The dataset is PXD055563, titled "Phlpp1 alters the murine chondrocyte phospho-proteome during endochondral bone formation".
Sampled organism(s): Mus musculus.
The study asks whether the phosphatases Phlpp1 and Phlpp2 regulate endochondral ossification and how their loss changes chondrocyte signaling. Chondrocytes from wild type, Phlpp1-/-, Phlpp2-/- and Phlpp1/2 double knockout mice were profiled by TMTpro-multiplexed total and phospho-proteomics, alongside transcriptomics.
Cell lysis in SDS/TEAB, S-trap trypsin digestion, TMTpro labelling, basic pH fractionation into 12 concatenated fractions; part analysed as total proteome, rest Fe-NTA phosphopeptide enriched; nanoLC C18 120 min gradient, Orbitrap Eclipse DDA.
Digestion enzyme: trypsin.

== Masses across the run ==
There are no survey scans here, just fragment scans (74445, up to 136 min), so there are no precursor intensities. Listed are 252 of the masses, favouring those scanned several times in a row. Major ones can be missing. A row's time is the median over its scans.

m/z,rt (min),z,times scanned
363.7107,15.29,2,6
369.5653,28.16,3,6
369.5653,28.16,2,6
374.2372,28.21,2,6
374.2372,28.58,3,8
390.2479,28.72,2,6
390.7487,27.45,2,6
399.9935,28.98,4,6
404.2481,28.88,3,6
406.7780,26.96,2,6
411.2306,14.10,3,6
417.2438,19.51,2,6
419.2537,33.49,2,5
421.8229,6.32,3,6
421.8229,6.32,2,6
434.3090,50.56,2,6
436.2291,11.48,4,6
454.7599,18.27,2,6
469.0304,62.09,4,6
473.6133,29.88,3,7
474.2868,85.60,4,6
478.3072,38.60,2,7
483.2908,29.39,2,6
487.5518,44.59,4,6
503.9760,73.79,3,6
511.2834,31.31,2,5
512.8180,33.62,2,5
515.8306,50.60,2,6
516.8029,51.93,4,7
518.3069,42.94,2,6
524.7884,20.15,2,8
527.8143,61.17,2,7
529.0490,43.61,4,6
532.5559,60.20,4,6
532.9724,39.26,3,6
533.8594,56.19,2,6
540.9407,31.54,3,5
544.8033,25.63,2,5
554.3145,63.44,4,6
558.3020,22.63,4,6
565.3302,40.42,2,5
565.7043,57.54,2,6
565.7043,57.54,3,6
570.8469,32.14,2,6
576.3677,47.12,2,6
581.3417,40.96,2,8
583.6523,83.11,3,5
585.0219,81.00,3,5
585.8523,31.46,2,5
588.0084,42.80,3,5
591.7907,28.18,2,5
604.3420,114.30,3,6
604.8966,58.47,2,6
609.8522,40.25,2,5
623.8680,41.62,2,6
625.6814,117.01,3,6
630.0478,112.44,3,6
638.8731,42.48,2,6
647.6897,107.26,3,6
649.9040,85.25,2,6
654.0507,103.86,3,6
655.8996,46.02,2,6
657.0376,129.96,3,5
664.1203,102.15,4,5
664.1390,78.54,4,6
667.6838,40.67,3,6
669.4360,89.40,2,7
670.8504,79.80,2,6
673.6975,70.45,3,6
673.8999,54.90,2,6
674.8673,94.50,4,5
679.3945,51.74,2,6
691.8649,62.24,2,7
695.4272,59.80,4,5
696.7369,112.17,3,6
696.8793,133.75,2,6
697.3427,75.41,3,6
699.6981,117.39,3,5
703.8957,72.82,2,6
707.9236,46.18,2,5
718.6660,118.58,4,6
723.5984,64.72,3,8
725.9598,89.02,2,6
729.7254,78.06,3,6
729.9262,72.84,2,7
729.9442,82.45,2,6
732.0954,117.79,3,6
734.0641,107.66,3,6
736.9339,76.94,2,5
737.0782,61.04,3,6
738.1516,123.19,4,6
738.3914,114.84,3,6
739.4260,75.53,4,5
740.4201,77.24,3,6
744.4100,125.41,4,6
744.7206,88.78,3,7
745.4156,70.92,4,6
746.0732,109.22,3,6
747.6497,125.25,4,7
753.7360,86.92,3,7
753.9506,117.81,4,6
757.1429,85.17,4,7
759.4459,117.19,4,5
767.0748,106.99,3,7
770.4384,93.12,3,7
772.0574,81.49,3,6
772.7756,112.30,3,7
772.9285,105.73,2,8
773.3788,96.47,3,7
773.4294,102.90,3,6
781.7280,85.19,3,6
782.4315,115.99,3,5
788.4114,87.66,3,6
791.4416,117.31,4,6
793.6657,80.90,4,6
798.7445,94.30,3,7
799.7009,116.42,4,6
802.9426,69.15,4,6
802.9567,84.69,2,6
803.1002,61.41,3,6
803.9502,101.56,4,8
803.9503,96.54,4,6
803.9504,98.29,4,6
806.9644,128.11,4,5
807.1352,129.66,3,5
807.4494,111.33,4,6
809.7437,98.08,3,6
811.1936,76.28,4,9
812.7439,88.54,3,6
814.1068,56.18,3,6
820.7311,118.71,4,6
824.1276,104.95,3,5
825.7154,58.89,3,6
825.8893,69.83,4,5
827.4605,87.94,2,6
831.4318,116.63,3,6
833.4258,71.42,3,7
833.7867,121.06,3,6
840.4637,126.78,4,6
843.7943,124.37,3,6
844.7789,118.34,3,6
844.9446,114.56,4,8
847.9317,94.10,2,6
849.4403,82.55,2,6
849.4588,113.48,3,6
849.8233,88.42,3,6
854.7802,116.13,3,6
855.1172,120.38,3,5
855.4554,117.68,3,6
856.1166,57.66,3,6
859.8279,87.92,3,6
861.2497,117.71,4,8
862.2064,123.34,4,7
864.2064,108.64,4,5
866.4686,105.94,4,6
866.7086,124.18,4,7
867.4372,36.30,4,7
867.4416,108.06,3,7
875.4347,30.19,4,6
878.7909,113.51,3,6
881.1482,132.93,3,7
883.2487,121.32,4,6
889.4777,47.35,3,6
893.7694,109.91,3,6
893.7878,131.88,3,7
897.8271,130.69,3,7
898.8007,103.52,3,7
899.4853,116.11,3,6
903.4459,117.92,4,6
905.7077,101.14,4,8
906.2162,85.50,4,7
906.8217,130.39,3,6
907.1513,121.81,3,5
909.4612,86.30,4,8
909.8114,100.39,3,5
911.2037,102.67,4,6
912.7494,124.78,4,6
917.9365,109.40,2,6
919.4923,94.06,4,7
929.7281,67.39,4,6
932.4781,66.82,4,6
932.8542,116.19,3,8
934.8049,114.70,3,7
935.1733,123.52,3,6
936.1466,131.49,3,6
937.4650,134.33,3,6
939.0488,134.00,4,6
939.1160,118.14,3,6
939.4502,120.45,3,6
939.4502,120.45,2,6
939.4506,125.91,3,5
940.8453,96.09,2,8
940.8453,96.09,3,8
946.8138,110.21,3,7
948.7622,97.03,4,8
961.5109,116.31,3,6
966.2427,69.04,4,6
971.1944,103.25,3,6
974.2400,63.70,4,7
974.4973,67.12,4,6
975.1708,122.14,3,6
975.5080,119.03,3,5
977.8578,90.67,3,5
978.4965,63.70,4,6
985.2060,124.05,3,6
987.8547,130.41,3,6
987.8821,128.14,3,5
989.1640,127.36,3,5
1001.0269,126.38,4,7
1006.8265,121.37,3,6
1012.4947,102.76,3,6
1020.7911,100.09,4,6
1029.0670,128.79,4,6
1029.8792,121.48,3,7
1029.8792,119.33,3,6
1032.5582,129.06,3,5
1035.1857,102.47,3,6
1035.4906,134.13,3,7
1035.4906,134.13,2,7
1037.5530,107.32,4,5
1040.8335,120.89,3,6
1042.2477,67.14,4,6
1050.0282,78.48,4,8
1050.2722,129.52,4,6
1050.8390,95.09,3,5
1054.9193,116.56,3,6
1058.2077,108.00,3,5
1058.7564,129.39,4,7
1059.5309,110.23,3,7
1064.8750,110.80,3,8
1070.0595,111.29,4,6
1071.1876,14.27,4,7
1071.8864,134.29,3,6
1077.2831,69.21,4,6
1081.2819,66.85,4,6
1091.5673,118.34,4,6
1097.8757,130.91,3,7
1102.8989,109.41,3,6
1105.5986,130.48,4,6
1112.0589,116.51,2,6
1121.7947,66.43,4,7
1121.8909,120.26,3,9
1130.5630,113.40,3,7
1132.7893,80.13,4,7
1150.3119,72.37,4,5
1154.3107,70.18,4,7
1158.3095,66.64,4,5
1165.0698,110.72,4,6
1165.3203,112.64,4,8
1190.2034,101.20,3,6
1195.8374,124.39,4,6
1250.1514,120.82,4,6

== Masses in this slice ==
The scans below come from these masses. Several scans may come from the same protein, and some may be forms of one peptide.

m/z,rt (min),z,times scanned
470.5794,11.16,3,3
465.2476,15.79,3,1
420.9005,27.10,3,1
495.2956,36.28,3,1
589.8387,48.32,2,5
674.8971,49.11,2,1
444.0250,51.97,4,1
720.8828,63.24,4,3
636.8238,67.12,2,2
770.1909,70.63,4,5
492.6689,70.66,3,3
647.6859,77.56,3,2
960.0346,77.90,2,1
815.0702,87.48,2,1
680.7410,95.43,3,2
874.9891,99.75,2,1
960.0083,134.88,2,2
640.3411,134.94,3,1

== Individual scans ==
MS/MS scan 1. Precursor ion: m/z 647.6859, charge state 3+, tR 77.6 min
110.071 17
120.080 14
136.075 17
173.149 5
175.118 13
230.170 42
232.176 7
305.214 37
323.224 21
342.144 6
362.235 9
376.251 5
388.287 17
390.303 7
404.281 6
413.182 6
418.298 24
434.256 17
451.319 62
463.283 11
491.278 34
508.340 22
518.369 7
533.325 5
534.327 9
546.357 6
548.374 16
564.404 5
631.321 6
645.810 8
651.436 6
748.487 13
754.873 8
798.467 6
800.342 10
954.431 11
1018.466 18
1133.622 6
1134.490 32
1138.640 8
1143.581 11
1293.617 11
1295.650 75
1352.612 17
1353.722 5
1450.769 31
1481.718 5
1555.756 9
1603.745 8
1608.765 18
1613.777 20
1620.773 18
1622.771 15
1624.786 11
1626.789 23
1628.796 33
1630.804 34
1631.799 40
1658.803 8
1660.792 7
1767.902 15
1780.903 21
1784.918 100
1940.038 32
Assigned peaks:
451.319	y1 +K(tmtpro)
651.436	y3 +LS
1143.581	y7
1353.722	y9 +PL
1450.769	y10 +P
362.235	b1 +(tmtpro)-G
491.278	b2 +E
798.467	b5 +PPL
463.283	a2
305.214	whole tag
First choice: (tmtpro)-GEPPLPEEDLSK(tmtpro) with a sodium ion in place of a proton (+21.982 Da); the site is not settled, 0.90
From: Eukaryotic translation initiation factor 3 subunit H (Eif3h, Q91WK2)

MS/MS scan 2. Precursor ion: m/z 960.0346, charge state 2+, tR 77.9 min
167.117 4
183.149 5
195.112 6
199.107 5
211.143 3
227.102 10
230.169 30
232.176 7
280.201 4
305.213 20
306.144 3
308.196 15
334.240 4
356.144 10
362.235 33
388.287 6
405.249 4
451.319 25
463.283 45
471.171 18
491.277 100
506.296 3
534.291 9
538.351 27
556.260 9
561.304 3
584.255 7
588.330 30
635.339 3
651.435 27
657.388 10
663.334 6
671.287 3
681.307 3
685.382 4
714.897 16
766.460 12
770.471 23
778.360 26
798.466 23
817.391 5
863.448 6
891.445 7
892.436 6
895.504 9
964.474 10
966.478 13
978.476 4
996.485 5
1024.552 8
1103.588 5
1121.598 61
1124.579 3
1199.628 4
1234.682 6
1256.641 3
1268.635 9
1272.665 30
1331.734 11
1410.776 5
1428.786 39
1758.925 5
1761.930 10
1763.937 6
Compared with scan 1, this peptide measures about 21.98 Da lighter. Shared peaks include that scan's b1, b2, b5, y1 and y3. Moved by the same mass: that scan's y7 to 1121.598, y9 to 1331.734, y10 to 1428.786.
Assigned peaks:
451.319	y1 +K(tmtpro)
538.351	y2 +S
651.435	y3 +L
766.460	y4 +D
1121.598	y7 +PEE
561.304	y7(2+)
1234.682	y8 +L
1331.734	y9 +P
1428.786	y10 +P
714.897	y10(2+)
362.235	b1 +(tmtpro)-G
491.277	b2 +E
588.330	b3 +P
685.382	b4 +P
798.466	b5 +L
1024.552	b7 +PE
1268.635	b9 +ED
1103.588	y7-H2O
1410.776	y10-H2O
334.240	a1
463.283	a2
657.388	a4
770.471	a5
167.117	int(PP-CO)
183.149	int(PL-CO)
195.112	int(PP)
199.107	int(EP-CO)
211.143	int(PL)
227.102	int(EP)
308.196	int(PPL)
356.144	int(PEE)
405.249	int(PPLP)
471.171	int(PEED)
534.291	int(PPLPE)
584.255	int(PEEDL)
663.334	int(PPLPEE)
671.287	int(PEEDLS)
681.307	int(PLPEED)
305.213	whole tag
First choice: (tmtpro)-GEPPLPEEDLSK(tmtpro), 0.99
From: Eukaryotic translation initiation factor 3 subunit H (Eif3h, Q91WK2)

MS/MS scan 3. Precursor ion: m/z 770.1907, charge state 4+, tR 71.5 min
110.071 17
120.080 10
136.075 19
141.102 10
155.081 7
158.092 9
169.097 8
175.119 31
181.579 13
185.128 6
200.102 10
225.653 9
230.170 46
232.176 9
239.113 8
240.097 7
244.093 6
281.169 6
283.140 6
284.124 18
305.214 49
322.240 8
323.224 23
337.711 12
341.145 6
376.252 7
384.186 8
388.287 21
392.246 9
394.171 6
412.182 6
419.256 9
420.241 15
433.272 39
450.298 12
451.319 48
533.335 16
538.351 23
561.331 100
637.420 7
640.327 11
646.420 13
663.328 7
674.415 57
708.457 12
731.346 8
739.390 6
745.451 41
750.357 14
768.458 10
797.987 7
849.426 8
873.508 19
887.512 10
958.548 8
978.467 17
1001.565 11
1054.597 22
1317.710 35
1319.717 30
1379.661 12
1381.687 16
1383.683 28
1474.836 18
Assigned peaks:
451.319	y1 +K(tmtpro)
538.351	y2 +S
637.420	y3 +V
708.457	y4 +A
797.987	y9(2+)
433.272	b1 +(tmtpro)-Q
561.331	b2 +Q
674.415	b3 +L
745.451	b4 +A
873.508	b5 +Q
1001.565	b6 +Q
533.335	a2
646.420	a3
200.102	int(GAA)
244.093	int(AN(deam)G)
284.124	int(PAN(deam))
341.145	int(PAN(deam)G)
412.182	int(QPAN(deam))
887.512	int(PLK(tmtpro)ED)
958.548	int(PLK(tmtpro)EDA)
305.214	whole tag
First choice: (tmtpro)-QQLAQQPAN(deam)GAAPLK(tmtpro)EDAVSK(tmtpro), 0.90
From: 28S rRNA (cytosine-C(5))-methyltransferase (Nop2, Q922K7)

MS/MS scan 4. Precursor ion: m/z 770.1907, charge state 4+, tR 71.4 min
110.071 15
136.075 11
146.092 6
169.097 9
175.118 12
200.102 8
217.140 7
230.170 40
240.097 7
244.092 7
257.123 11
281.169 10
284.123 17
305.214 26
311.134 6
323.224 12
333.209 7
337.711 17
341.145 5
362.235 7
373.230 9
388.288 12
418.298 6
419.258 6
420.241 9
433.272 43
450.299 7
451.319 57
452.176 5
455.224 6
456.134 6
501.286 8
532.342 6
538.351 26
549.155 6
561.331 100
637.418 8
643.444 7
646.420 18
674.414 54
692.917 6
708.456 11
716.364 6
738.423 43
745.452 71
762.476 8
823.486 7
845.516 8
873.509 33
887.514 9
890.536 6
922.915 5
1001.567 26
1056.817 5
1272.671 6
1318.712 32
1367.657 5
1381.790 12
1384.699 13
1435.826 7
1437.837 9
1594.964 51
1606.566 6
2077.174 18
Same precursor as scan 3 and at about the same time. The peaks in common include scan 3's b3, b4, b5, b6, y1, y2, y3 and y4.
Assigned peaks:
451.319	y1 +K(tmtpro)
538.351	y2 +S
637.418	y3 +V
708.456	y4 +A
823.486	y5 +D
692.917	y7(2+) +K(tmtpro)E
1594.964	y9 +PL
2077.174	y15
433.272	b1 +(tmtpro)-Q
561.331	b2 +Q
674.414	b3 +L
745.452	b4 +A
873.509	b5 +Q
1001.567	b6 +Q
646.420	a3
845.516	a5
169.097	int(PA)
200.102	int(AQ)
244.092	int(AN(deam)G)
257.123	int(QQ)
284.123	int(PAN(deam))
341.145	int(PAN(deam)G)
643.444	int(PLK(tmtpro))
887.514	int(PLK(tmtpro)ED)
305.214	whole tag
First choice: (tmtpro)-QQLAQQPAN(deam)GAAPLK(tmtpro)EDAVSK(tmtpro), 0.90
From: 28S rRNA (cytosine-C(5))-methyltransferase (Nop2, Q922K7)

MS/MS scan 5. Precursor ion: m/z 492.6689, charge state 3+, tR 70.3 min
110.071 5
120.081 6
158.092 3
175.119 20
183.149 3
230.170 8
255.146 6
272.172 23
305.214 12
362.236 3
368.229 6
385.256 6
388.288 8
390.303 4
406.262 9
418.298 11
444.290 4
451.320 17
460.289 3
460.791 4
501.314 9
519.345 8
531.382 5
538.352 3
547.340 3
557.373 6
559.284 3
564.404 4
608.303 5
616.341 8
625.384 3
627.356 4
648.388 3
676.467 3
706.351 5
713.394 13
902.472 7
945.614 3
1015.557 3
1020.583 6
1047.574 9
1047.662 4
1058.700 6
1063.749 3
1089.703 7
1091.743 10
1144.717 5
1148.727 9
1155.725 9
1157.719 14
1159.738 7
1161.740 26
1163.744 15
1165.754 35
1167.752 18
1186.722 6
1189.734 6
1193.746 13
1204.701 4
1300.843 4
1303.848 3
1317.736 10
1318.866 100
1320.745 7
Assigned peaks:
175.119	y1 +R
385.256	y3 +PL
945.614	y5 +QK(tmtpro)
1058.700	y6 +L
418.298	b1 +(tmtpro)-L
531.382	b2 +L
1091.743	b4 +QK(tmtpro)
158.092	y1-NH3
368.229	y3-NH3
390.303	a1
1063.749	a4
305.214	whole tag
First choice: (tmtpro)-LLQK(tmtpro)PLR, 0.90
From: C-type mannose receptor 2 (Mrc2, Q64449)

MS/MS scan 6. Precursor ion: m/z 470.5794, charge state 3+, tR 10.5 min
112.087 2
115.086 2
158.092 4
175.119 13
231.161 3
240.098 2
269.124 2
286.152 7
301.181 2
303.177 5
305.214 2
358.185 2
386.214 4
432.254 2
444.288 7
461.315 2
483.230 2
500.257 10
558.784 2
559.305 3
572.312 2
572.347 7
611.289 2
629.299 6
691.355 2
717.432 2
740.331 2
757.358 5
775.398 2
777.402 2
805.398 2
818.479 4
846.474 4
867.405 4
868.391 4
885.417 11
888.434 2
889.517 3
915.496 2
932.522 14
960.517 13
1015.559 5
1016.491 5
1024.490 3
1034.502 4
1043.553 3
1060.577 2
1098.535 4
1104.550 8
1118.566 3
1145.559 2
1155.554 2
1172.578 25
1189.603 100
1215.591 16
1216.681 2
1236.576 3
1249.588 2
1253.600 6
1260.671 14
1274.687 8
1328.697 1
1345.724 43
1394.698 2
Assigned peaks:
175.119	y1 +R
303.177	y2 +Q
461.315	b1 +(tmtpro)-R
231.161	b1(2+)
717.432	b3 +QQ
846.474	b4 +E
960.517	b5 +N
158.092	y1-NH3
286.152	y2-NH3
386.214	y3-CH4SO
500.257	y4-CH4SO
629.299	y5-CH4SO
757.358	y6-CH4SO
885.417	y7-CH4SO
572.347	b2-NH3
1043.553	b6-CH4SO
818.479	a4
932.522	a5
112.087	Imm-R-NH3
305.214	whole tag
First choice: (tmtpro)-RQQENM(ox)QR, 0.90
From: Eukaryotic translation initiation factor 3 subunit H (Eif3h, Q91WK2)

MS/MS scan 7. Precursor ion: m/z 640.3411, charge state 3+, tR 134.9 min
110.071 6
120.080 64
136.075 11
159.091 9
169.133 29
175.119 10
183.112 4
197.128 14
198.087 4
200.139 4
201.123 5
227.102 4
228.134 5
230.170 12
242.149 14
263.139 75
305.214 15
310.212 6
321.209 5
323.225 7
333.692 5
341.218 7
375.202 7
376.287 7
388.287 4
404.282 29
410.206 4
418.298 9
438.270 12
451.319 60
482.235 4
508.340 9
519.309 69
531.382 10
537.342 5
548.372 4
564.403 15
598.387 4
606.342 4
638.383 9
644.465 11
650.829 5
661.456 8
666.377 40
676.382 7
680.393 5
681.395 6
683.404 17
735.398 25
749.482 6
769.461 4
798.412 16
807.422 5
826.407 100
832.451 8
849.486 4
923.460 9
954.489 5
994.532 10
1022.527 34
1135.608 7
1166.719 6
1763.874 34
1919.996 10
Assigned peaks:
263.139	y2 +PF
410.206	y3 +F
404.282	b1 +(tmtpro)-V
519.309	b2 +D
666.377	b3 +F
826.407	b4 +C(cam)
923.460	b5 +P
1022.527	b6 +V
1135.608	b7 +L
376.287	a1
638.383	a3
798.412	a4
994.532	a6
169.133	int(PV-CO)
197.128	int(PV)
200.139	int(QV-CO)
228.134	int(QV)
242.149	int(LQ)
310.212	int(PVL)
341.218	int(VLQ)
375.202	int(QVF)
438.270	int(PVLQ)
537.342	int(PVLQV)
120.080	Imm-F
305.214	whole tag
First choice: (tmtpro)-VDFC(cam)PVLQVFFPF, 0.99
From: Alpha-1,6-mannosyl-glycoprotein 2-beta-N-acetylglucosaminyltransferase (Mgat2, Q921V5)

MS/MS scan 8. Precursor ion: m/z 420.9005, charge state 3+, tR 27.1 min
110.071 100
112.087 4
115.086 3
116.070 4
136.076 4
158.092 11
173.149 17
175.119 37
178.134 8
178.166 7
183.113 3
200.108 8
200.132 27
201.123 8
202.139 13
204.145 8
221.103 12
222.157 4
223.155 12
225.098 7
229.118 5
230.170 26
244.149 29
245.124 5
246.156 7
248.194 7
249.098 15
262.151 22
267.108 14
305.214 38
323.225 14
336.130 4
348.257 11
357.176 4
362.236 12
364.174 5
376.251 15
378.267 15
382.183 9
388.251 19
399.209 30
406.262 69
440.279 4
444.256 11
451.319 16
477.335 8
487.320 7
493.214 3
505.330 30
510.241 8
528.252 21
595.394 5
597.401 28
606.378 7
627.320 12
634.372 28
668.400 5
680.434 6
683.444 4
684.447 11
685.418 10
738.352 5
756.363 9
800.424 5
Assigned peaks:
175.119	y1 +R
262.151	y2 +S
399.209	y3 +H
200.108	y3(2+)
528.252	y4 +E
627.320	y5 +V
756.363	y6 +E
406.262	b1 +(tmtpro)-T
505.330	b2 +V
634.372	b3 +E
158.092	y1-NH3
245.124	y2-NH3
382.183	y3-NH3
510.241	y4-H2O
738.352	y6-H2O
487.320	b2-H2O
378.267	a1
477.335	a2
606.378	a3
201.123	int(VE-CO)
225.098	int(HS)
229.118	int(VE)
249.098	int(EH-H2O)
267.108	int(EH)
110.071	Imm-H
112.087	Imm-R-NH3
305.214	whole tag
First choice: (tmtpro)-TVEVEHSR, 0.99
From: Golgin subfamily A member 3 (Golga3, P55937)

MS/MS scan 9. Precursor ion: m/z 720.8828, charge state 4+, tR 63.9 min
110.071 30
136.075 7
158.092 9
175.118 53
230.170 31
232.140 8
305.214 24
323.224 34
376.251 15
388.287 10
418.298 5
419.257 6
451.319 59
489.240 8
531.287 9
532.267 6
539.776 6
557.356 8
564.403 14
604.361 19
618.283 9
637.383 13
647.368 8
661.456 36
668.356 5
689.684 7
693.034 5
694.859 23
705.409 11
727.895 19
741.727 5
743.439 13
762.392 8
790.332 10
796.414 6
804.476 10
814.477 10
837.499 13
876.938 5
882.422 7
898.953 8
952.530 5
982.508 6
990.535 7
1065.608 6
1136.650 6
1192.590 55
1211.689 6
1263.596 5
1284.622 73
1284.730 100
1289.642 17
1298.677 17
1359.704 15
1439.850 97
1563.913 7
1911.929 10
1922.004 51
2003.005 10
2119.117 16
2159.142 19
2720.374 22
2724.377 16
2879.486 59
Assigned peaks: no assignments
First choice: unassigned

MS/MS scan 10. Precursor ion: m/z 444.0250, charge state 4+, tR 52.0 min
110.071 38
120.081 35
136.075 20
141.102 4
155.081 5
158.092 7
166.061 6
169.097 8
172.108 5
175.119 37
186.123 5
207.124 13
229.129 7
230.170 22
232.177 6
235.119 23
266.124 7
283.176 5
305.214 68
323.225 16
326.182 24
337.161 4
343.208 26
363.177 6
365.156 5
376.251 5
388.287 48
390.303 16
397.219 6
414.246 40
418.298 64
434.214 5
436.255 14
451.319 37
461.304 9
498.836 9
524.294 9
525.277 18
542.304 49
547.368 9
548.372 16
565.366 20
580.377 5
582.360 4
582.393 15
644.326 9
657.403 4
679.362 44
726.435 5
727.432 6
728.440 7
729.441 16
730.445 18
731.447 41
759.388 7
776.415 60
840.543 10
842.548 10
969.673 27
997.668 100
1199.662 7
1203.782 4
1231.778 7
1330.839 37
Assigned peaks:
175.119	y1 +R
343.208	y3 +PA
172.108	y3(2+)
414.246	y4 +A
542.304	y5 +Q
679.362	y6 +H
776.415	y7 +P
418.298	b1 +(tmtpro)-L
565.366	b2 +F
997.668	b3 +K(tmtpro)
1231.778	b5 +PH
158.092	y1-NH3
229.129	y2-NH3
326.182	y3-NH3
397.219	y4-NH3
525.277	y5-NH3
759.388	y7-NH3
390.303	a1
969.673	a3
1203.782	a5
141.102	int(AP-CO)
169.097	int(AP)
207.124	int(PH-CO)
235.119	int(PH)
266.124	int(HQ)
337.161	int(HQA)
363.177	int(PHQ)
434.214	int(PHQA)
580.377	int(FK(tmtpro))
110.071	Imm-H
120.081	Imm-F
305.214	whole tag
First choice: (tmtpro)-LFK(tmtpro)PHQAPAR, 0.99
From: Eukaryotic translation initiation factor 3 subunit H (Eif3h, Q91WK2)

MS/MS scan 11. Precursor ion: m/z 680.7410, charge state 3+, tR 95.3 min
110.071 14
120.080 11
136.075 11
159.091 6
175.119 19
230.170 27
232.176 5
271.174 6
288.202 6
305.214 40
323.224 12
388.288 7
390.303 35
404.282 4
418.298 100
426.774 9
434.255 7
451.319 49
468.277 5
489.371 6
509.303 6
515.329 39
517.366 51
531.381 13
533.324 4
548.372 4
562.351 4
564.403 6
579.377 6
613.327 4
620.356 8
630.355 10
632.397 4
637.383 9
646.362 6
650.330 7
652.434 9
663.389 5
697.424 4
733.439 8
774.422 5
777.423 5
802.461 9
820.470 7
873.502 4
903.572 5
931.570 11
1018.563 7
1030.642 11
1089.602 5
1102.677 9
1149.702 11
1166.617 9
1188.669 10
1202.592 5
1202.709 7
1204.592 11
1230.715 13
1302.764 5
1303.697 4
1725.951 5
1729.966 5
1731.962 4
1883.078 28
Assigned peaks:
175.119	y1 +R
288.202	y2 +L
515.329	y4 +NI
630.355	y5 +N(deam)
777.423	y6 +F
1018.563	y8 +QI
1089.602	y9 +A
1188.669	y10 +V
1303.697	y11 +D
426.774	b2(2+) +(tmtpro)-K(tmtpro)D
632.397	b6(2+)
820.470	b9(2+) +FN(deam)N
271.174	y2-NH3
613.327	y5-NH3
697.424	b7-NH3(2+)
120.080	Imm-F
305.214	whole tag
First choice: (tmtpro)-K(tmtpro)DVAQIFN(deam)NILR, 0.98
From: Calcium-binding protein 39 (Cab39, Q06138)

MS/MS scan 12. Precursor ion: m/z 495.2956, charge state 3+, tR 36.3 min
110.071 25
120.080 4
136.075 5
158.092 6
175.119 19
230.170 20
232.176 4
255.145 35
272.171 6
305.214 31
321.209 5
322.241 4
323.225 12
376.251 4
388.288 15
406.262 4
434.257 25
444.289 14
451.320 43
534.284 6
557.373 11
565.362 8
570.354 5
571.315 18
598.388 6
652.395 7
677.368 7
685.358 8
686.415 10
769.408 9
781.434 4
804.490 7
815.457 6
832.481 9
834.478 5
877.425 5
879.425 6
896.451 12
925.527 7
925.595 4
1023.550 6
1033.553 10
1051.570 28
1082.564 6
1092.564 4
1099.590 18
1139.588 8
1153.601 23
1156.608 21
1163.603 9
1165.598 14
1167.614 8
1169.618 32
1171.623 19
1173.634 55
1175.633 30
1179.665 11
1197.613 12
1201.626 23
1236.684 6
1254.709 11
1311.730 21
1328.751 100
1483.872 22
Assigned peaks:
451.320	y1 +K(tmtpro)
565.362	y2 +N
652.395	y3 +S
781.434	y4 +E
1023.550	y6 +LE
832.481	b4
1033.553	b6 +SN
557.373	b2-NH3
686.415	b3-NH3
815.457	b4-NH3
804.490	a4
1483.872	parent
305.214	whole tag
First choice: (tmtpro)-RLEESNK(tmtpro), 0.90
From: Golgin subfamily A member 3 (Golga3, P55937)

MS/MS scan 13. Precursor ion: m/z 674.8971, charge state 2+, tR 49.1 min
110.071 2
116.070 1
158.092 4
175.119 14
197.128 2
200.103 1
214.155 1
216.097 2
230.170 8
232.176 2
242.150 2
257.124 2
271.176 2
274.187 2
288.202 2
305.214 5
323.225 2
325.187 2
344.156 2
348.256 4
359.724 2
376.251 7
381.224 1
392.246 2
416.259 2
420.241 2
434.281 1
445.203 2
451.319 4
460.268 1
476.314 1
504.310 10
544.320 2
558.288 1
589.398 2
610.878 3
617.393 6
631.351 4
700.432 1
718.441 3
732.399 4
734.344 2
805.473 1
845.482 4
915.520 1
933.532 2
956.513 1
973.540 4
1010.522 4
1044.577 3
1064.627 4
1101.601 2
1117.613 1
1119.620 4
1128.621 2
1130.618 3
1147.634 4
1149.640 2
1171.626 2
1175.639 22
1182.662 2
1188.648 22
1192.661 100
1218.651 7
Assigned peaks:
175.119	y1 +R
288.202	y2 +L
416.259	y3 +Q
544.320	y4 +Q
631.351	y5 +S
732.399	y6 +T
845.482	y7 +I
973.540	y8 +Q
376.251	b1 +(tmtpro)-A
504.310	b2 +Q
617.393	b3 +I
718.441	b4 +T
805.473	b5 +S
933.532	b6 +Q
158.092	y1-NH3
271.176	y2-NH3
956.513	y8-NH3
700.432	b4-H2O
915.520	b6-H2O
348.256	a1
476.314	a2
589.398	a3
344.156	int(SQQ)
445.203	int(TSQQ)
305.214	whole tag
First choice: (tmtpro)-AQITSQQLR, 0.99
From: DNA polymerase kappa (Polk, Q9QUG2)

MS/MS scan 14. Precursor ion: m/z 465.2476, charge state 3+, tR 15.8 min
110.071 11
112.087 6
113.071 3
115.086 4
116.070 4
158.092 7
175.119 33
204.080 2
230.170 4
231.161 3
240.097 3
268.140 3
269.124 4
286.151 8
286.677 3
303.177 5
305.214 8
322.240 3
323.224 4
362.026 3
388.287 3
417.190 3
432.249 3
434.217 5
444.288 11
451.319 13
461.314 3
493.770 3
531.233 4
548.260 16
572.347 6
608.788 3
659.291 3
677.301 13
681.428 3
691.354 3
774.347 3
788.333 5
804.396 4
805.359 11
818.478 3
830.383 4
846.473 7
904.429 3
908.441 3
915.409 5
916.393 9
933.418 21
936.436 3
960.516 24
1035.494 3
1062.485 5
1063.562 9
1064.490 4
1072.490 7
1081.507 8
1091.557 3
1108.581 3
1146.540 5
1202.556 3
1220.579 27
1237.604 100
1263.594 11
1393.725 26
Relative to scan 6, this peptide measures about 16.00 Da lighter. Shared peaks include scan 6's b1, b1(2+), b4, b5, y1 and y2.
Assigned peaks:
175.119	y1 +R
303.177	y2 +Q
434.217	y3 +M
548.260	y4 +N
677.301	y5 +E
805.359	y6 +Q
269.124	y6(3+)
933.418	y7 +Q
461.314	b1 +(tmtpro)-R
231.161	b1(2+)
846.473	b4 +QQE
960.516	b5 +N
1091.557	b6 +M
158.092	y1-NH3
286.151	y2-NH3
417.190	y3-NH3
531.233	y4-NH3
659.291	y5-H2O
788.333	y6-NH3
915.409	y7-H2O
916.393	y7-NH3
572.347	b2-NH3
286.677	b2-NH3(2+)
818.478	a4
1063.562	a6
1393.725	parent
112.087	Imm-R-NH3
305.214	whole tag
First choice: (tmtpro)-RQQENMQR, 0.99
From: Eukaryotic translation initiation factor 3 subunit H (Eif3h, Q91WK2)

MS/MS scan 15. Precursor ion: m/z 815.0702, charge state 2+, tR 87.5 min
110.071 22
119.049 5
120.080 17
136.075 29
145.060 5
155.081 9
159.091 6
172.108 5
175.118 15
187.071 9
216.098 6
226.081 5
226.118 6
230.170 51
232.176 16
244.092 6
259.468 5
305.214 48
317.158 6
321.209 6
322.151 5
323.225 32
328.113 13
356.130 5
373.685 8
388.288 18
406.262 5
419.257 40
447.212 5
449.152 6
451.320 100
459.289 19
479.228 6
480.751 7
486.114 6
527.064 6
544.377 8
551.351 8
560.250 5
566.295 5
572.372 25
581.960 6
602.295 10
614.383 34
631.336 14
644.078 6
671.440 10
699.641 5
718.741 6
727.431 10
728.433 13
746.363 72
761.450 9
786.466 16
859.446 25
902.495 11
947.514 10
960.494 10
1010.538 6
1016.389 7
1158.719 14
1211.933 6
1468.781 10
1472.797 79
Assigned peaks: no assignments
First choice: no reliable match

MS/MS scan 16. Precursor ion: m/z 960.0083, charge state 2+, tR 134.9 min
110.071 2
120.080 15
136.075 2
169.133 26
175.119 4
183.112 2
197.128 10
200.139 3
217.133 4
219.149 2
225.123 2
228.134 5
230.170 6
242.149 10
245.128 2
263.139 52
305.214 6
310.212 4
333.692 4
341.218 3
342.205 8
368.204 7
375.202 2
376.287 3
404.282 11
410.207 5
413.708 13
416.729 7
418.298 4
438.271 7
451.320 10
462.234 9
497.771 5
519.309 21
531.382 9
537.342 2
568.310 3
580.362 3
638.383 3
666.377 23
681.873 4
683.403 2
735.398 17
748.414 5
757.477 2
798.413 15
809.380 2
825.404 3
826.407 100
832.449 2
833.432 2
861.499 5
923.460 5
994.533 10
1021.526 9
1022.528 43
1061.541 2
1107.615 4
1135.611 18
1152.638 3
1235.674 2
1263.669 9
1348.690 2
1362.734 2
Same neutral mass as scan 7, at another charge and at about the same time. The peaks in common include scan 7's b2, b3, b4, b5, b6, b7, y2 and y3.
Assigned peaks:
263.139	y2 +PF
410.207	y3 +F
404.282	b1 +(tmtpro)-V
519.309	b2 +D
666.377	b3 +F
826.407	b4 +C(cam)
923.460	b5 +P
1022.528	b6 +V
1135.611	b7 +L
1263.669	b8 +Q
1362.734	b9 +V
245.128	y2-H2O
376.287	a1
638.383	a3
798.413	a4
994.533	a6
1107.615	a7
1235.674	a8
169.133	int(PV-CO)
197.128	int(PV)
200.139	int(QV-CO)
228.134	int(QV)
242.149	int(LQ)
310.212	int(PVL)
341.218	int(VLQ)
375.202	int(QVF)
438.271	int(PVLQ)
537.342	int(PVLQV)
120.080	Imm-F
305.214	whole tag
First choice: (tmtpro)-VDFC(cam)PVLQVFFPF, 0.99
From: Alpha-1,6-mannosyl-glycoprotein 2-beta-N-acetylglucosaminyltransferase (Mgat2, Q921V5)

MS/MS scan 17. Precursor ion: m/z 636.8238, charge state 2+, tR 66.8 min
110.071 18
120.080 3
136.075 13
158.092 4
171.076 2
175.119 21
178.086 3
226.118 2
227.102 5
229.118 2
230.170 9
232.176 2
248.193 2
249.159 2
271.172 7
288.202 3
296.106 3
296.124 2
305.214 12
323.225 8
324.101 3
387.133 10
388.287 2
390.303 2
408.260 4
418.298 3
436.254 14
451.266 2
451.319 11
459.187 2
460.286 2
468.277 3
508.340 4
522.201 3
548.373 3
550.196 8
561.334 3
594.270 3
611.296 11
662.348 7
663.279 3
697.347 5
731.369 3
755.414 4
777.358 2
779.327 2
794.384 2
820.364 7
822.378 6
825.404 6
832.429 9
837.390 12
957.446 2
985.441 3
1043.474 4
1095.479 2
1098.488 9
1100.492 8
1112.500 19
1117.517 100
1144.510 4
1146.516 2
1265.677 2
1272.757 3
Assigned peaks:
175.119	y1 +R
288.202	y2 +I
451.266	y3 +Y
611.296	y4 +C(cam)
837.390	y6 +PE
436.254	b1 +(tmtpro)-M
662.348	b3 +PE
822.378	b4 +C(cam)
985.441	b5 +Y
158.092	y1-NH3
271.172	y2-NH3
594.270	y4-NH3
820.364	y6-NH3
408.260	a1
794.384	a4
957.446	a5
387.133	int(PEC(cam))
550.196	int(PEC(cam)Y)
663.279	int(PEC(cam)YI)
136.075	Imm-Y
305.214	whole tag
First choice: (tmtpro)-MPEC(cam)YIR, 0.99
From: U6 snRNA-associated Sm-like protein LSm4 (Lsm4, Q9QXA5)

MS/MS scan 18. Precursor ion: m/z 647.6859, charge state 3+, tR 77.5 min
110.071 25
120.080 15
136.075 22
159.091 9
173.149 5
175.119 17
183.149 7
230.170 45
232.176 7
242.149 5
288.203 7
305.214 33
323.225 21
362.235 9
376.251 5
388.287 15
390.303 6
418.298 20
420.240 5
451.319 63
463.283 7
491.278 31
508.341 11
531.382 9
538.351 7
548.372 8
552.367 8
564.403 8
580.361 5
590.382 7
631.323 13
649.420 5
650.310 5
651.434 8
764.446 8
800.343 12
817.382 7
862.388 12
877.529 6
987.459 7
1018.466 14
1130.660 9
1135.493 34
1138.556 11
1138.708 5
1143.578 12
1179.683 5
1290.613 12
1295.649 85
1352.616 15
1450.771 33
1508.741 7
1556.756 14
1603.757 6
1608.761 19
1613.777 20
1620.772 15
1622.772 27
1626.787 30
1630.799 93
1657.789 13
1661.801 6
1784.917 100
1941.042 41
Same precursor as scan 1 and at about the same time. A modification may sit on another residue here, which would move the fragments between the two sites. Recurring here: scan 1's b1, b2, y1, y3, y7 and y10.
Assigned peaks:
451.319	y1 +K(tmtpro)
538.351	y2 +S
651.434	y3 +L
1143.578	y7
1450.771	y10 +PPL
362.235	b1 +(tmtpro)-G
491.278	b2 +E
1290.613	b9
463.283	a2
1941.042	parent
305.214	whole tag
First choice: (tmtpro)-GEPPLPEEDLSK(tmtpro) + a sodium ion in place of a proton (+21.982 Da) (site open), 0.90
From: Eukaryotic translation initiation factor 3 subunit H (Eif3h, Q91WK2)

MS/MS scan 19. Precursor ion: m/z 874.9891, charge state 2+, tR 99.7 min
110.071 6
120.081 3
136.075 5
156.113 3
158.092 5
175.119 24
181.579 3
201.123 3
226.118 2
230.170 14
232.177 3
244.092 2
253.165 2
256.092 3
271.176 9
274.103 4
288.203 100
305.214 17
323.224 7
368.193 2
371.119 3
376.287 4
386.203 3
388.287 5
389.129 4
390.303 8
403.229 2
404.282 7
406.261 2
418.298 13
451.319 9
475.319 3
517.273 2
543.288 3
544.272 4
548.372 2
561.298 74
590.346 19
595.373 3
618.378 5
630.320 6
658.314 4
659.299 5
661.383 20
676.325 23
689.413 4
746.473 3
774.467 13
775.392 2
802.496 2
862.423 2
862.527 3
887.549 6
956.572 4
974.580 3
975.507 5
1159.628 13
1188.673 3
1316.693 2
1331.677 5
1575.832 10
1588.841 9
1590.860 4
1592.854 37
Assigned peaks:
175.119	y1 +R
288.203	y2 +L
403.229	y3 +D
561.298	y5 +GT
676.325	y6 +N(deam)
775.392	y7 +V
862.423	y8 +S
975.507	y9 +L
1159.628	y11 +AI
1331.677	y13 +GD
418.298	b1 +(tmtpro)-L
475.319	b2 +G
590.346	b3 +D
661.383	b4 +A
774.467	b5 +I
887.549	b6 +L
974.580	b7 +S
1188.673	b9 +VN(deam)
158.092	y1-NH3
271.176	y2-NH3
386.203	y3-NH3
543.288	y5-H2O
544.272	y5-NH3
658.314	y6-H2O
659.299	y6-NH3
956.572	b7-H2O
390.303	a1
746.473	a5
201.123	int(LS)
244.092	int(GDA)
256.092	int(N(deam)GT-H2O)
274.103	int(N(deam)GT)
389.129	int(N(deam)GTD)
305.214	whole tag
First choice: (tmtpro)-LGDAILSVN(deam)GTDLR, 0.99
From: Beta-2-syntrophin (Sntb2, Q61235)

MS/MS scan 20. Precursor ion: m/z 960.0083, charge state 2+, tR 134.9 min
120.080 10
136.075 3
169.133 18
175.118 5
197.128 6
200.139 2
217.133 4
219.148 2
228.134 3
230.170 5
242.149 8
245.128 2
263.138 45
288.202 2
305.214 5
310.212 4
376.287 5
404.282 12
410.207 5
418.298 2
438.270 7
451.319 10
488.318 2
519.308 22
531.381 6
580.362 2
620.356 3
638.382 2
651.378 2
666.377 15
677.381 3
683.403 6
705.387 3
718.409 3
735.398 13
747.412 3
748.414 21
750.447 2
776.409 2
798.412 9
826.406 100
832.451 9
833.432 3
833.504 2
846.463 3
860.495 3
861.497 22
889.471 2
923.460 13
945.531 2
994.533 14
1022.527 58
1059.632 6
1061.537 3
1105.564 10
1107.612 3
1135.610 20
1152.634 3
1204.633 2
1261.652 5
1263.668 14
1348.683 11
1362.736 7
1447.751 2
The same precursor as scan 16 and at about the same time. Recurring here: that scan's b4, b5, b6, b7, b8, b9, y2 and y3.
Assigned peaks:
263.138	y2 +PF
410.207	y3 +F
404.282	b1 +(tmtpro)-V
519.308	b2 +D
666.377	b3 +F
826.406	b4 +C(cam)
923.460	b5 +P
1022.527	b6 +V
1135.610	b7 +L
1263.668	b8 +Q
1362.736	b9 +V
245.128	y2-H2O
376.287	a1
638.382	a3
798.412	a4
994.533	a6
1107.612	a7
169.133	int(PV-CO)
197.128	int(PV)
200.139	int(QV-CO)
228.134	int(QV)
242.149	int(LQ)
310.212	int(PVL)
438.270	int(PVLQ)
120.080	Imm-F
305.214	whole tag
First choice: (tmtpro)-VDFC(cam)PVLQVFFPF, 0.99
From: Alpha-1,6-mannosyl-glycoprotein 2-beta-N-acetylglucosaminyltransferase (Mgat2, Q921V5)

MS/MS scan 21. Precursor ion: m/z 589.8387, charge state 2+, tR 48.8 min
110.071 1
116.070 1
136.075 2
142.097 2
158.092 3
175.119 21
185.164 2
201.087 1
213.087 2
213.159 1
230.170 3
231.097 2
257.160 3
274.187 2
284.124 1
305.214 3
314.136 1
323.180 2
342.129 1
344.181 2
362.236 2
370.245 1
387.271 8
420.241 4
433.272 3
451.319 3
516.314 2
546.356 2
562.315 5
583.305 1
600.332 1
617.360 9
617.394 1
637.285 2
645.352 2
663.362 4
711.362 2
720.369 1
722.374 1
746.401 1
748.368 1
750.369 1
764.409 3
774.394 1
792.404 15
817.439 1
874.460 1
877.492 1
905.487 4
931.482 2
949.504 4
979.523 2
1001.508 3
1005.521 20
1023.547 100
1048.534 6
Assigned peaks:
175.119	y1 +R
274.187	y2 +V
387.271	y3 +L
516.314	y4 +E
617.360	y5 +T
746.401	y6 +E
817.439	y7 +A
362.236	b1 +(tmtpro)-G
433.272	b2 +A
562.315	b3 +E
663.362	b4 +T
792.404	b5 +E
905.487	b6 +L
158.092	y1-NH3
257.160	y2-NH3
370.245	y3-NH3
600.332	y5-NH3
645.352	b4-H2O
774.394	b5-H2O
764.409	a5
877.492	a6
344.181	int(TEL)
305.214	whole tag
First choice: (tmtpro)-GAETELVR, 0.99
From: 28S rRNA (cytosine-C(5))-methyltransferase (Nop2, Q922K7)

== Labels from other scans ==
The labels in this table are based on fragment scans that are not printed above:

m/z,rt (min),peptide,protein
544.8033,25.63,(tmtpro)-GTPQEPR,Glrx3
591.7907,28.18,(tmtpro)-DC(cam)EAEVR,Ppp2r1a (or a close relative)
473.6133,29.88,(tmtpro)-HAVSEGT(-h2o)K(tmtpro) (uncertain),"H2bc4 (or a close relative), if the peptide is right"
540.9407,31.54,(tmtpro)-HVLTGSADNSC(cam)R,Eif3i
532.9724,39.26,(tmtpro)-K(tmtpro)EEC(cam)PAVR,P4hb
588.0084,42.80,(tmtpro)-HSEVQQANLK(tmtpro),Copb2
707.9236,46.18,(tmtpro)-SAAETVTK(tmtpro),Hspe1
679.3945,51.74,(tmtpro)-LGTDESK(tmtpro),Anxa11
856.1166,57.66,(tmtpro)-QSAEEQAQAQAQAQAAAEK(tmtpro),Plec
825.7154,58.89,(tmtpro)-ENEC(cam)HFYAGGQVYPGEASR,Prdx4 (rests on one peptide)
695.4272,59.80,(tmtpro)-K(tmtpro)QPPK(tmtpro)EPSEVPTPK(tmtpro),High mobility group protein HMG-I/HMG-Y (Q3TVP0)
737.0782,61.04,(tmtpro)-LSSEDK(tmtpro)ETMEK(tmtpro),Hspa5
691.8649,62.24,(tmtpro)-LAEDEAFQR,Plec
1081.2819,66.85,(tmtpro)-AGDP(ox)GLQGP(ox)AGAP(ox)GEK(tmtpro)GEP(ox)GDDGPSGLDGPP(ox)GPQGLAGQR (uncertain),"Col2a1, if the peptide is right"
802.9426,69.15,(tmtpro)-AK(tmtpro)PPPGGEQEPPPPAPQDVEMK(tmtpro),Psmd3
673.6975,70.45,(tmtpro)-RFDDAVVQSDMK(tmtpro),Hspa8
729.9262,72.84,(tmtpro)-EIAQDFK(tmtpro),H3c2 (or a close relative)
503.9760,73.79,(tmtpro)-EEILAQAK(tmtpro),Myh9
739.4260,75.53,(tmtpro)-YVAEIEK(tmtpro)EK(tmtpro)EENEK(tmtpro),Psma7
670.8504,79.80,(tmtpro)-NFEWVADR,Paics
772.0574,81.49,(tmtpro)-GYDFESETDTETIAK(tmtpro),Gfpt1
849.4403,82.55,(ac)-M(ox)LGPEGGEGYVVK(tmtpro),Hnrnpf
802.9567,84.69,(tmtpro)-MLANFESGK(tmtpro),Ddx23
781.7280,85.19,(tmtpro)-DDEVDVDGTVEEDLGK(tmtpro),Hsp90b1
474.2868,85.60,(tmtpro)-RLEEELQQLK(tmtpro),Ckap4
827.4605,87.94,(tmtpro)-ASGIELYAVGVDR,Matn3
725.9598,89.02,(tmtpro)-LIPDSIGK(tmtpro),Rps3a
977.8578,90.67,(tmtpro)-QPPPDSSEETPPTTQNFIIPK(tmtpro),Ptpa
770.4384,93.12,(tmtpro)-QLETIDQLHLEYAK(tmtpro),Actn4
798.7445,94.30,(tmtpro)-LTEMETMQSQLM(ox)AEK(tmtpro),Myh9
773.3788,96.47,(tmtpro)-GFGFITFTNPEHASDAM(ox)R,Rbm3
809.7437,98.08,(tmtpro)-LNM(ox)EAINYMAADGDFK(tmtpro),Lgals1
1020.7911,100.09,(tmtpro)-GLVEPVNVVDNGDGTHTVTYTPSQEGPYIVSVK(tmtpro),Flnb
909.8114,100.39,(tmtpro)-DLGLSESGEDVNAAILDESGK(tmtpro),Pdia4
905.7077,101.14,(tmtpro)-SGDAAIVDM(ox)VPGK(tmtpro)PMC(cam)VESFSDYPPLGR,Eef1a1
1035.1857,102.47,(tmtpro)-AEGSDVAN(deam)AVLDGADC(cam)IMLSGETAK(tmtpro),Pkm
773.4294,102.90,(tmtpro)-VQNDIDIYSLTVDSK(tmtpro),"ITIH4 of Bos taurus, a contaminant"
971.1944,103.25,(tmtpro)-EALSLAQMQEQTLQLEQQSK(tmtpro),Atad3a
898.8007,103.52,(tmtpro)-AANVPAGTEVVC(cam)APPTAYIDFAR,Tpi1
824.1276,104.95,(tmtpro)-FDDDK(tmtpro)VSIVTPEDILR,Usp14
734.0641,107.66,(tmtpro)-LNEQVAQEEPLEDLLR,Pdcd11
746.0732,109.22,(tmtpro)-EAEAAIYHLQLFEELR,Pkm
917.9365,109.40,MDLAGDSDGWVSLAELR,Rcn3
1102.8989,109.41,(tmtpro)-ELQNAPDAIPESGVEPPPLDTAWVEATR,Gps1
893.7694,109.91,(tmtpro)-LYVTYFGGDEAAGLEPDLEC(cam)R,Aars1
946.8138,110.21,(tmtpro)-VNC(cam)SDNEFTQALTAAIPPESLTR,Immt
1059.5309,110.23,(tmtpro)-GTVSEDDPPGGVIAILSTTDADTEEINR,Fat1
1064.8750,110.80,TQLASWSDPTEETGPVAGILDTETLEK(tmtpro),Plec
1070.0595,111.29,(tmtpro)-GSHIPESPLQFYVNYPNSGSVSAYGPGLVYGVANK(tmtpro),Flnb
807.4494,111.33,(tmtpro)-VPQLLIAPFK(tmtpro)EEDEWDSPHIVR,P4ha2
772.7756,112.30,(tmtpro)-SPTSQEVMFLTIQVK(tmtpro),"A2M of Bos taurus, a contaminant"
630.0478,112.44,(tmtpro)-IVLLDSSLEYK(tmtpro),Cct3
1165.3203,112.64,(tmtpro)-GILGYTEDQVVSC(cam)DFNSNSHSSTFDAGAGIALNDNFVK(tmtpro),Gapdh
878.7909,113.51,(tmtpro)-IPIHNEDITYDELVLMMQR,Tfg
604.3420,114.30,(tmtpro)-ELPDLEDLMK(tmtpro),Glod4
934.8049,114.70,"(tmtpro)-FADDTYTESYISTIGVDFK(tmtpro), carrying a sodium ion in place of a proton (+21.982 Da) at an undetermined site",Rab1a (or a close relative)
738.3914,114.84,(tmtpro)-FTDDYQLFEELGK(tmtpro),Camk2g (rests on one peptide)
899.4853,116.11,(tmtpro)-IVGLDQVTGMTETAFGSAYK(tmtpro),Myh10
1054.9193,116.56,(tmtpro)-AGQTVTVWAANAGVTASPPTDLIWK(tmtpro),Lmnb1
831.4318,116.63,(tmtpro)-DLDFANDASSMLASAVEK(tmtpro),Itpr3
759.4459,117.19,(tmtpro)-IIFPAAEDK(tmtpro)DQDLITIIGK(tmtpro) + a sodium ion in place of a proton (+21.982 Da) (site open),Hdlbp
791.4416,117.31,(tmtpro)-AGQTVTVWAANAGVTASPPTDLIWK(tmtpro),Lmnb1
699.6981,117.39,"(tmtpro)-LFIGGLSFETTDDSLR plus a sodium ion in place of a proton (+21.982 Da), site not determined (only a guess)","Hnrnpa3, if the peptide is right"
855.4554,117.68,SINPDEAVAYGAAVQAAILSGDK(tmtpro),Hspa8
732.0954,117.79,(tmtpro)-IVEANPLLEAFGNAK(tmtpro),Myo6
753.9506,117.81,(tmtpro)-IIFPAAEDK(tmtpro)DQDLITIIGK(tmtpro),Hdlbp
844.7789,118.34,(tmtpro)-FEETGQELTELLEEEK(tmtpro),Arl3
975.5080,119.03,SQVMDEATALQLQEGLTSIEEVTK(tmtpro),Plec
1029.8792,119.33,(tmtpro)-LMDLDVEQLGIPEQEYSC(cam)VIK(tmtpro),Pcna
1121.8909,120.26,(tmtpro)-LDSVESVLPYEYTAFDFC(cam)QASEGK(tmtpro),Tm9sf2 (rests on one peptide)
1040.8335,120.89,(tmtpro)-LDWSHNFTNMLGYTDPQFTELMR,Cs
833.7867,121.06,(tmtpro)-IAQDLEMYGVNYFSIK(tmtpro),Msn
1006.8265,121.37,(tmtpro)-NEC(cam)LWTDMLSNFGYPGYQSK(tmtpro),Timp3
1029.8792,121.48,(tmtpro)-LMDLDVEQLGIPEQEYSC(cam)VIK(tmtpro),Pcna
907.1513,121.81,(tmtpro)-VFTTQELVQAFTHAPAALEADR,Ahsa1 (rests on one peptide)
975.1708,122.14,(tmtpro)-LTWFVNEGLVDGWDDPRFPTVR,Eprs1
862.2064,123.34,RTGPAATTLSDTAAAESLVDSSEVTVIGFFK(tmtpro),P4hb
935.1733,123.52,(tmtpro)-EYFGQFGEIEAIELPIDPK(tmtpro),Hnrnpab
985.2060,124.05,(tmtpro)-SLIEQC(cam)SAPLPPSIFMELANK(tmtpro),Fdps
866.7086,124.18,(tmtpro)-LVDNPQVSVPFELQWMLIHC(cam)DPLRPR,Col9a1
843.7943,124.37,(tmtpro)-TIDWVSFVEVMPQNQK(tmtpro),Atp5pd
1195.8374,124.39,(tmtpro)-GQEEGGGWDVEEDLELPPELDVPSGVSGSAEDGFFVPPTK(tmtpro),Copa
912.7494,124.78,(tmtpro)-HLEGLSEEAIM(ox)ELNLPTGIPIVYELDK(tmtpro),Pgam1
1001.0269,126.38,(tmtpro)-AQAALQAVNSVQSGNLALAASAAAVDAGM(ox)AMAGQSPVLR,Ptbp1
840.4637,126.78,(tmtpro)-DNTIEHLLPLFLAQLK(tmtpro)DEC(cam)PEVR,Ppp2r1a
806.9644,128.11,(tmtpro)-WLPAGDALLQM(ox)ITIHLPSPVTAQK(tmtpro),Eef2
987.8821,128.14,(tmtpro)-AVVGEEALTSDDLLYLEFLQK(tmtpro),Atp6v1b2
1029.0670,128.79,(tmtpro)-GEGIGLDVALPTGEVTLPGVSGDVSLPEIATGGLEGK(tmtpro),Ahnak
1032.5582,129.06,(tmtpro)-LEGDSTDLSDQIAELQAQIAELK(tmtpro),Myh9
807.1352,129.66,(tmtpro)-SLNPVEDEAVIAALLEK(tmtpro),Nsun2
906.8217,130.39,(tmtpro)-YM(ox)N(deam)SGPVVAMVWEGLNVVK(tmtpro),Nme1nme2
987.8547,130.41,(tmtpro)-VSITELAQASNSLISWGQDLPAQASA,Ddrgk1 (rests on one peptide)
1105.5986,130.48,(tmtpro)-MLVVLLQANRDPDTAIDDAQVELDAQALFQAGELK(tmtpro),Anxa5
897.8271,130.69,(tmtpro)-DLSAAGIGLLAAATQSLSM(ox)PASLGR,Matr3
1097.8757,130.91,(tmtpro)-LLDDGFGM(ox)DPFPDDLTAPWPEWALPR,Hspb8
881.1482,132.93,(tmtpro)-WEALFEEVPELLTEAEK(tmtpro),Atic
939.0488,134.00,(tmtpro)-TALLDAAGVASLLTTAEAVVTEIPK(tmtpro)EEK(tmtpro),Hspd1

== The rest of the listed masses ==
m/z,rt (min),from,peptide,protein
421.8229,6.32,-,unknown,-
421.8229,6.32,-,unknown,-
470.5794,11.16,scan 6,(tmtpro)-RQQENM(ox)QR,Eif3h
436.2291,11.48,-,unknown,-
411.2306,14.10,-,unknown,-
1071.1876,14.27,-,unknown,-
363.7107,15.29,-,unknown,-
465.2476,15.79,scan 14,(tmtpro)-RQQENMQR,Eif3h
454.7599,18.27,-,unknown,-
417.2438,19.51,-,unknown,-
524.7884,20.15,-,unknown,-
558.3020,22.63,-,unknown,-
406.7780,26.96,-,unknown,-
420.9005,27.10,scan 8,(tmtpro)-TVEVEHSR,Golga3
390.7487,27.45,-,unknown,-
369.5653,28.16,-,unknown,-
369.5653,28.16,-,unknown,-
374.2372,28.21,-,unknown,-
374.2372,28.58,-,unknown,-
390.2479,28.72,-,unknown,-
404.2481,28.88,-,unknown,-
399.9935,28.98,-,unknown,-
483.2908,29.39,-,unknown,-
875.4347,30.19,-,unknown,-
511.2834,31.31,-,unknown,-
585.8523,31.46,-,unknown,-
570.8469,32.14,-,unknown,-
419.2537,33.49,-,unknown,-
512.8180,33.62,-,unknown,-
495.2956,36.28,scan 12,(tmtpro)-RLEESNK(tmtpro),Golga3
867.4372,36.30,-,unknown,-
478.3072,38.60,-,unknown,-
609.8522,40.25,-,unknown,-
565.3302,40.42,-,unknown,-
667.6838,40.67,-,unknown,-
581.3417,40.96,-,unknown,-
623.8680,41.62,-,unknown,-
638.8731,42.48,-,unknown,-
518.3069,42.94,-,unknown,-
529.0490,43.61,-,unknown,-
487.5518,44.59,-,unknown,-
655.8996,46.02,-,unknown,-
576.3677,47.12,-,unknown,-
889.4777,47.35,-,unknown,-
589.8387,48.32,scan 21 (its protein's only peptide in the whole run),(tmtpro)-GAETELVR,Nop2 (rests on one peptide)
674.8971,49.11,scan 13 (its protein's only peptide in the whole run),(tmtpro)-AQITSQQLR,Polk (rests on one peptide)
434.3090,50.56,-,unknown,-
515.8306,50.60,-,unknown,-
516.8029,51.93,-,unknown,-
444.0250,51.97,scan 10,(tmtpro)-LFK(tmtpro)PHQAPAR,Eif3h
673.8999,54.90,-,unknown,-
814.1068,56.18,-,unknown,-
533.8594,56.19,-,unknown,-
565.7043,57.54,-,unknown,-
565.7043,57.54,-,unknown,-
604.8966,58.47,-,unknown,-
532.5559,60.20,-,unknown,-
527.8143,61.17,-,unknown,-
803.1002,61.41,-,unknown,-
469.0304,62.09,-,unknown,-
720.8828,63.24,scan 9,unknown,-
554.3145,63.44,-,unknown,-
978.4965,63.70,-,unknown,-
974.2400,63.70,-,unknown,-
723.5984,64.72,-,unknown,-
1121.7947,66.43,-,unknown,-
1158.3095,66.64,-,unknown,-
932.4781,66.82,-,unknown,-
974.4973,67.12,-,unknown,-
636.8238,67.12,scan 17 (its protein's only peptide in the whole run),(tmtpro)-MPEC(cam)YIR,Lsm4 (rests on one peptide)
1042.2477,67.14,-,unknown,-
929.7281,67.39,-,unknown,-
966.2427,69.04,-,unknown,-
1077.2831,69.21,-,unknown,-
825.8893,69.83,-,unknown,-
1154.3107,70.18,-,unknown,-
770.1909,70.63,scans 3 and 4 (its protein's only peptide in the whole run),(tmtpro)-QQLAQQPAN(deam)GAAPLK(tmtpro)EDAVSK(tmtpro),Nop2 (rests on one peptide)
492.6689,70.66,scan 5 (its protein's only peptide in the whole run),(tmtpro)-LLQK(tmtpro)PLR,Mrc2 (rests on one peptide)
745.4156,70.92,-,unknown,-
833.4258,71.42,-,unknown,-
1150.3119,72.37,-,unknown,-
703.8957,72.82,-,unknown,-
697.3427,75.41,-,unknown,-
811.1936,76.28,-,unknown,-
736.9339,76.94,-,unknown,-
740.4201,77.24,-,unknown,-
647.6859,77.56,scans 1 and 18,"(tmtpro)-GEPPLPEEDLSK(tmtpro), carrying a sodium ion in place of a proton (+21.982 Da) at an undetermined site",Eif3h
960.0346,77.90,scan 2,(tmtpro)-GEPPLPEEDLSK(tmtpro),Eif3h
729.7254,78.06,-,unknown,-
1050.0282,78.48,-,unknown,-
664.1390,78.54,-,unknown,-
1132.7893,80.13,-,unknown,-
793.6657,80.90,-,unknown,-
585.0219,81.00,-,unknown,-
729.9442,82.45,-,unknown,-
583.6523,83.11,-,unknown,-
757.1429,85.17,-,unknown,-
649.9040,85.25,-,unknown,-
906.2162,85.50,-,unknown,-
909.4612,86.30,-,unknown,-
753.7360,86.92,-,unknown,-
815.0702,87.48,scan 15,unknown,-
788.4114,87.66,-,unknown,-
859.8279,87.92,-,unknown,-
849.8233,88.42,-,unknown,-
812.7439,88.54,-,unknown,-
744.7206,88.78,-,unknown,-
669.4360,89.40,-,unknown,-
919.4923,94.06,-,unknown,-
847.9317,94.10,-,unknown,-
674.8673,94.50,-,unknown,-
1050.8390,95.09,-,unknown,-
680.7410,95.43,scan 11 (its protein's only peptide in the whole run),(tmtpro)-K(tmtpro)DVAQIFN(deam)NILR,Cab39 (rests on one peptide)
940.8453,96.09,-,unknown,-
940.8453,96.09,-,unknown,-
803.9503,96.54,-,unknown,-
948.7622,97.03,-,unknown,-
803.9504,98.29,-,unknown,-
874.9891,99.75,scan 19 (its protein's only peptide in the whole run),(tmtpro)-LGDAILSVN(deam)GTDLR,Sntb2 (rests on one peptide)
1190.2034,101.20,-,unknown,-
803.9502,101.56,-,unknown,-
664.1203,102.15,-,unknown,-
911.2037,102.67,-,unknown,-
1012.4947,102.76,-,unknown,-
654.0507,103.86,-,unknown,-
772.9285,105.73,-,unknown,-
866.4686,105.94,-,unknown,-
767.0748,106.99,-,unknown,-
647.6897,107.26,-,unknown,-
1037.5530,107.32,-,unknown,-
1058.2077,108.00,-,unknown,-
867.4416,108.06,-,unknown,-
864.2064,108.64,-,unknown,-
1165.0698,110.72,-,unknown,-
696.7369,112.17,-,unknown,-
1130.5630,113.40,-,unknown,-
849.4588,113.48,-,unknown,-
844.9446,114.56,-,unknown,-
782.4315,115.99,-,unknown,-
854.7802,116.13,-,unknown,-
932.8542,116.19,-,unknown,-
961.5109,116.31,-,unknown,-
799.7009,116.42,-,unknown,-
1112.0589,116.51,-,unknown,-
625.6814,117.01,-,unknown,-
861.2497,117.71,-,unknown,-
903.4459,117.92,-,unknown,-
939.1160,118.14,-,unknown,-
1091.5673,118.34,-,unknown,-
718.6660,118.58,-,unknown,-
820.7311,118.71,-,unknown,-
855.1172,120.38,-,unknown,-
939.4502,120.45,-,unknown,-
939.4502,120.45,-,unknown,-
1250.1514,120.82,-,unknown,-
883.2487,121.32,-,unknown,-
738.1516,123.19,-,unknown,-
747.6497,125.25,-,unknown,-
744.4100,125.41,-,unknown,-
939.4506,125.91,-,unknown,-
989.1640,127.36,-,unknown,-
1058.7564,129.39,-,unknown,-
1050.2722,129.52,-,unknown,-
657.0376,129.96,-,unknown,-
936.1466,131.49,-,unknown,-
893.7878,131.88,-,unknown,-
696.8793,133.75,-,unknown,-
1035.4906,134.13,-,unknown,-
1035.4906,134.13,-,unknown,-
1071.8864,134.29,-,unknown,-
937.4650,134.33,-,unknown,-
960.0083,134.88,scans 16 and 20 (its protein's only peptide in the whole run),(tmtpro)-VDFC(cam)PVLQVFFPF,Mgat2 (rests on one peptide)
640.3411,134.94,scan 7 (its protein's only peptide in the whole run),(tmtpro)-VDFC(cam)PVLQVFFPF,Mgat2 (rests on one peptide)

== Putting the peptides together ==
- Scans 1, 2, 6, 10, 14 and 18: 3 peptides of Eukaryotic translation initiation factor 3 subunit H (Eif3h, Q91WK2). These scans cover residues 281-288 and 292-313 of its 352 residues.
- Scans 3, 4 and 21: 2 peptides of 28S rRNA (cytosine-C(5))-methyltransferase (Nop2, Q922K7). These scans cover residues 24-31 and 739-759 of its 793 residues.
- Scans 8 and 12: 2 peptides of Golgin subfamily A member 3 (Golga3, P55937). These scans cover residues 892-899 and 1098-1104 of its 1487 residues.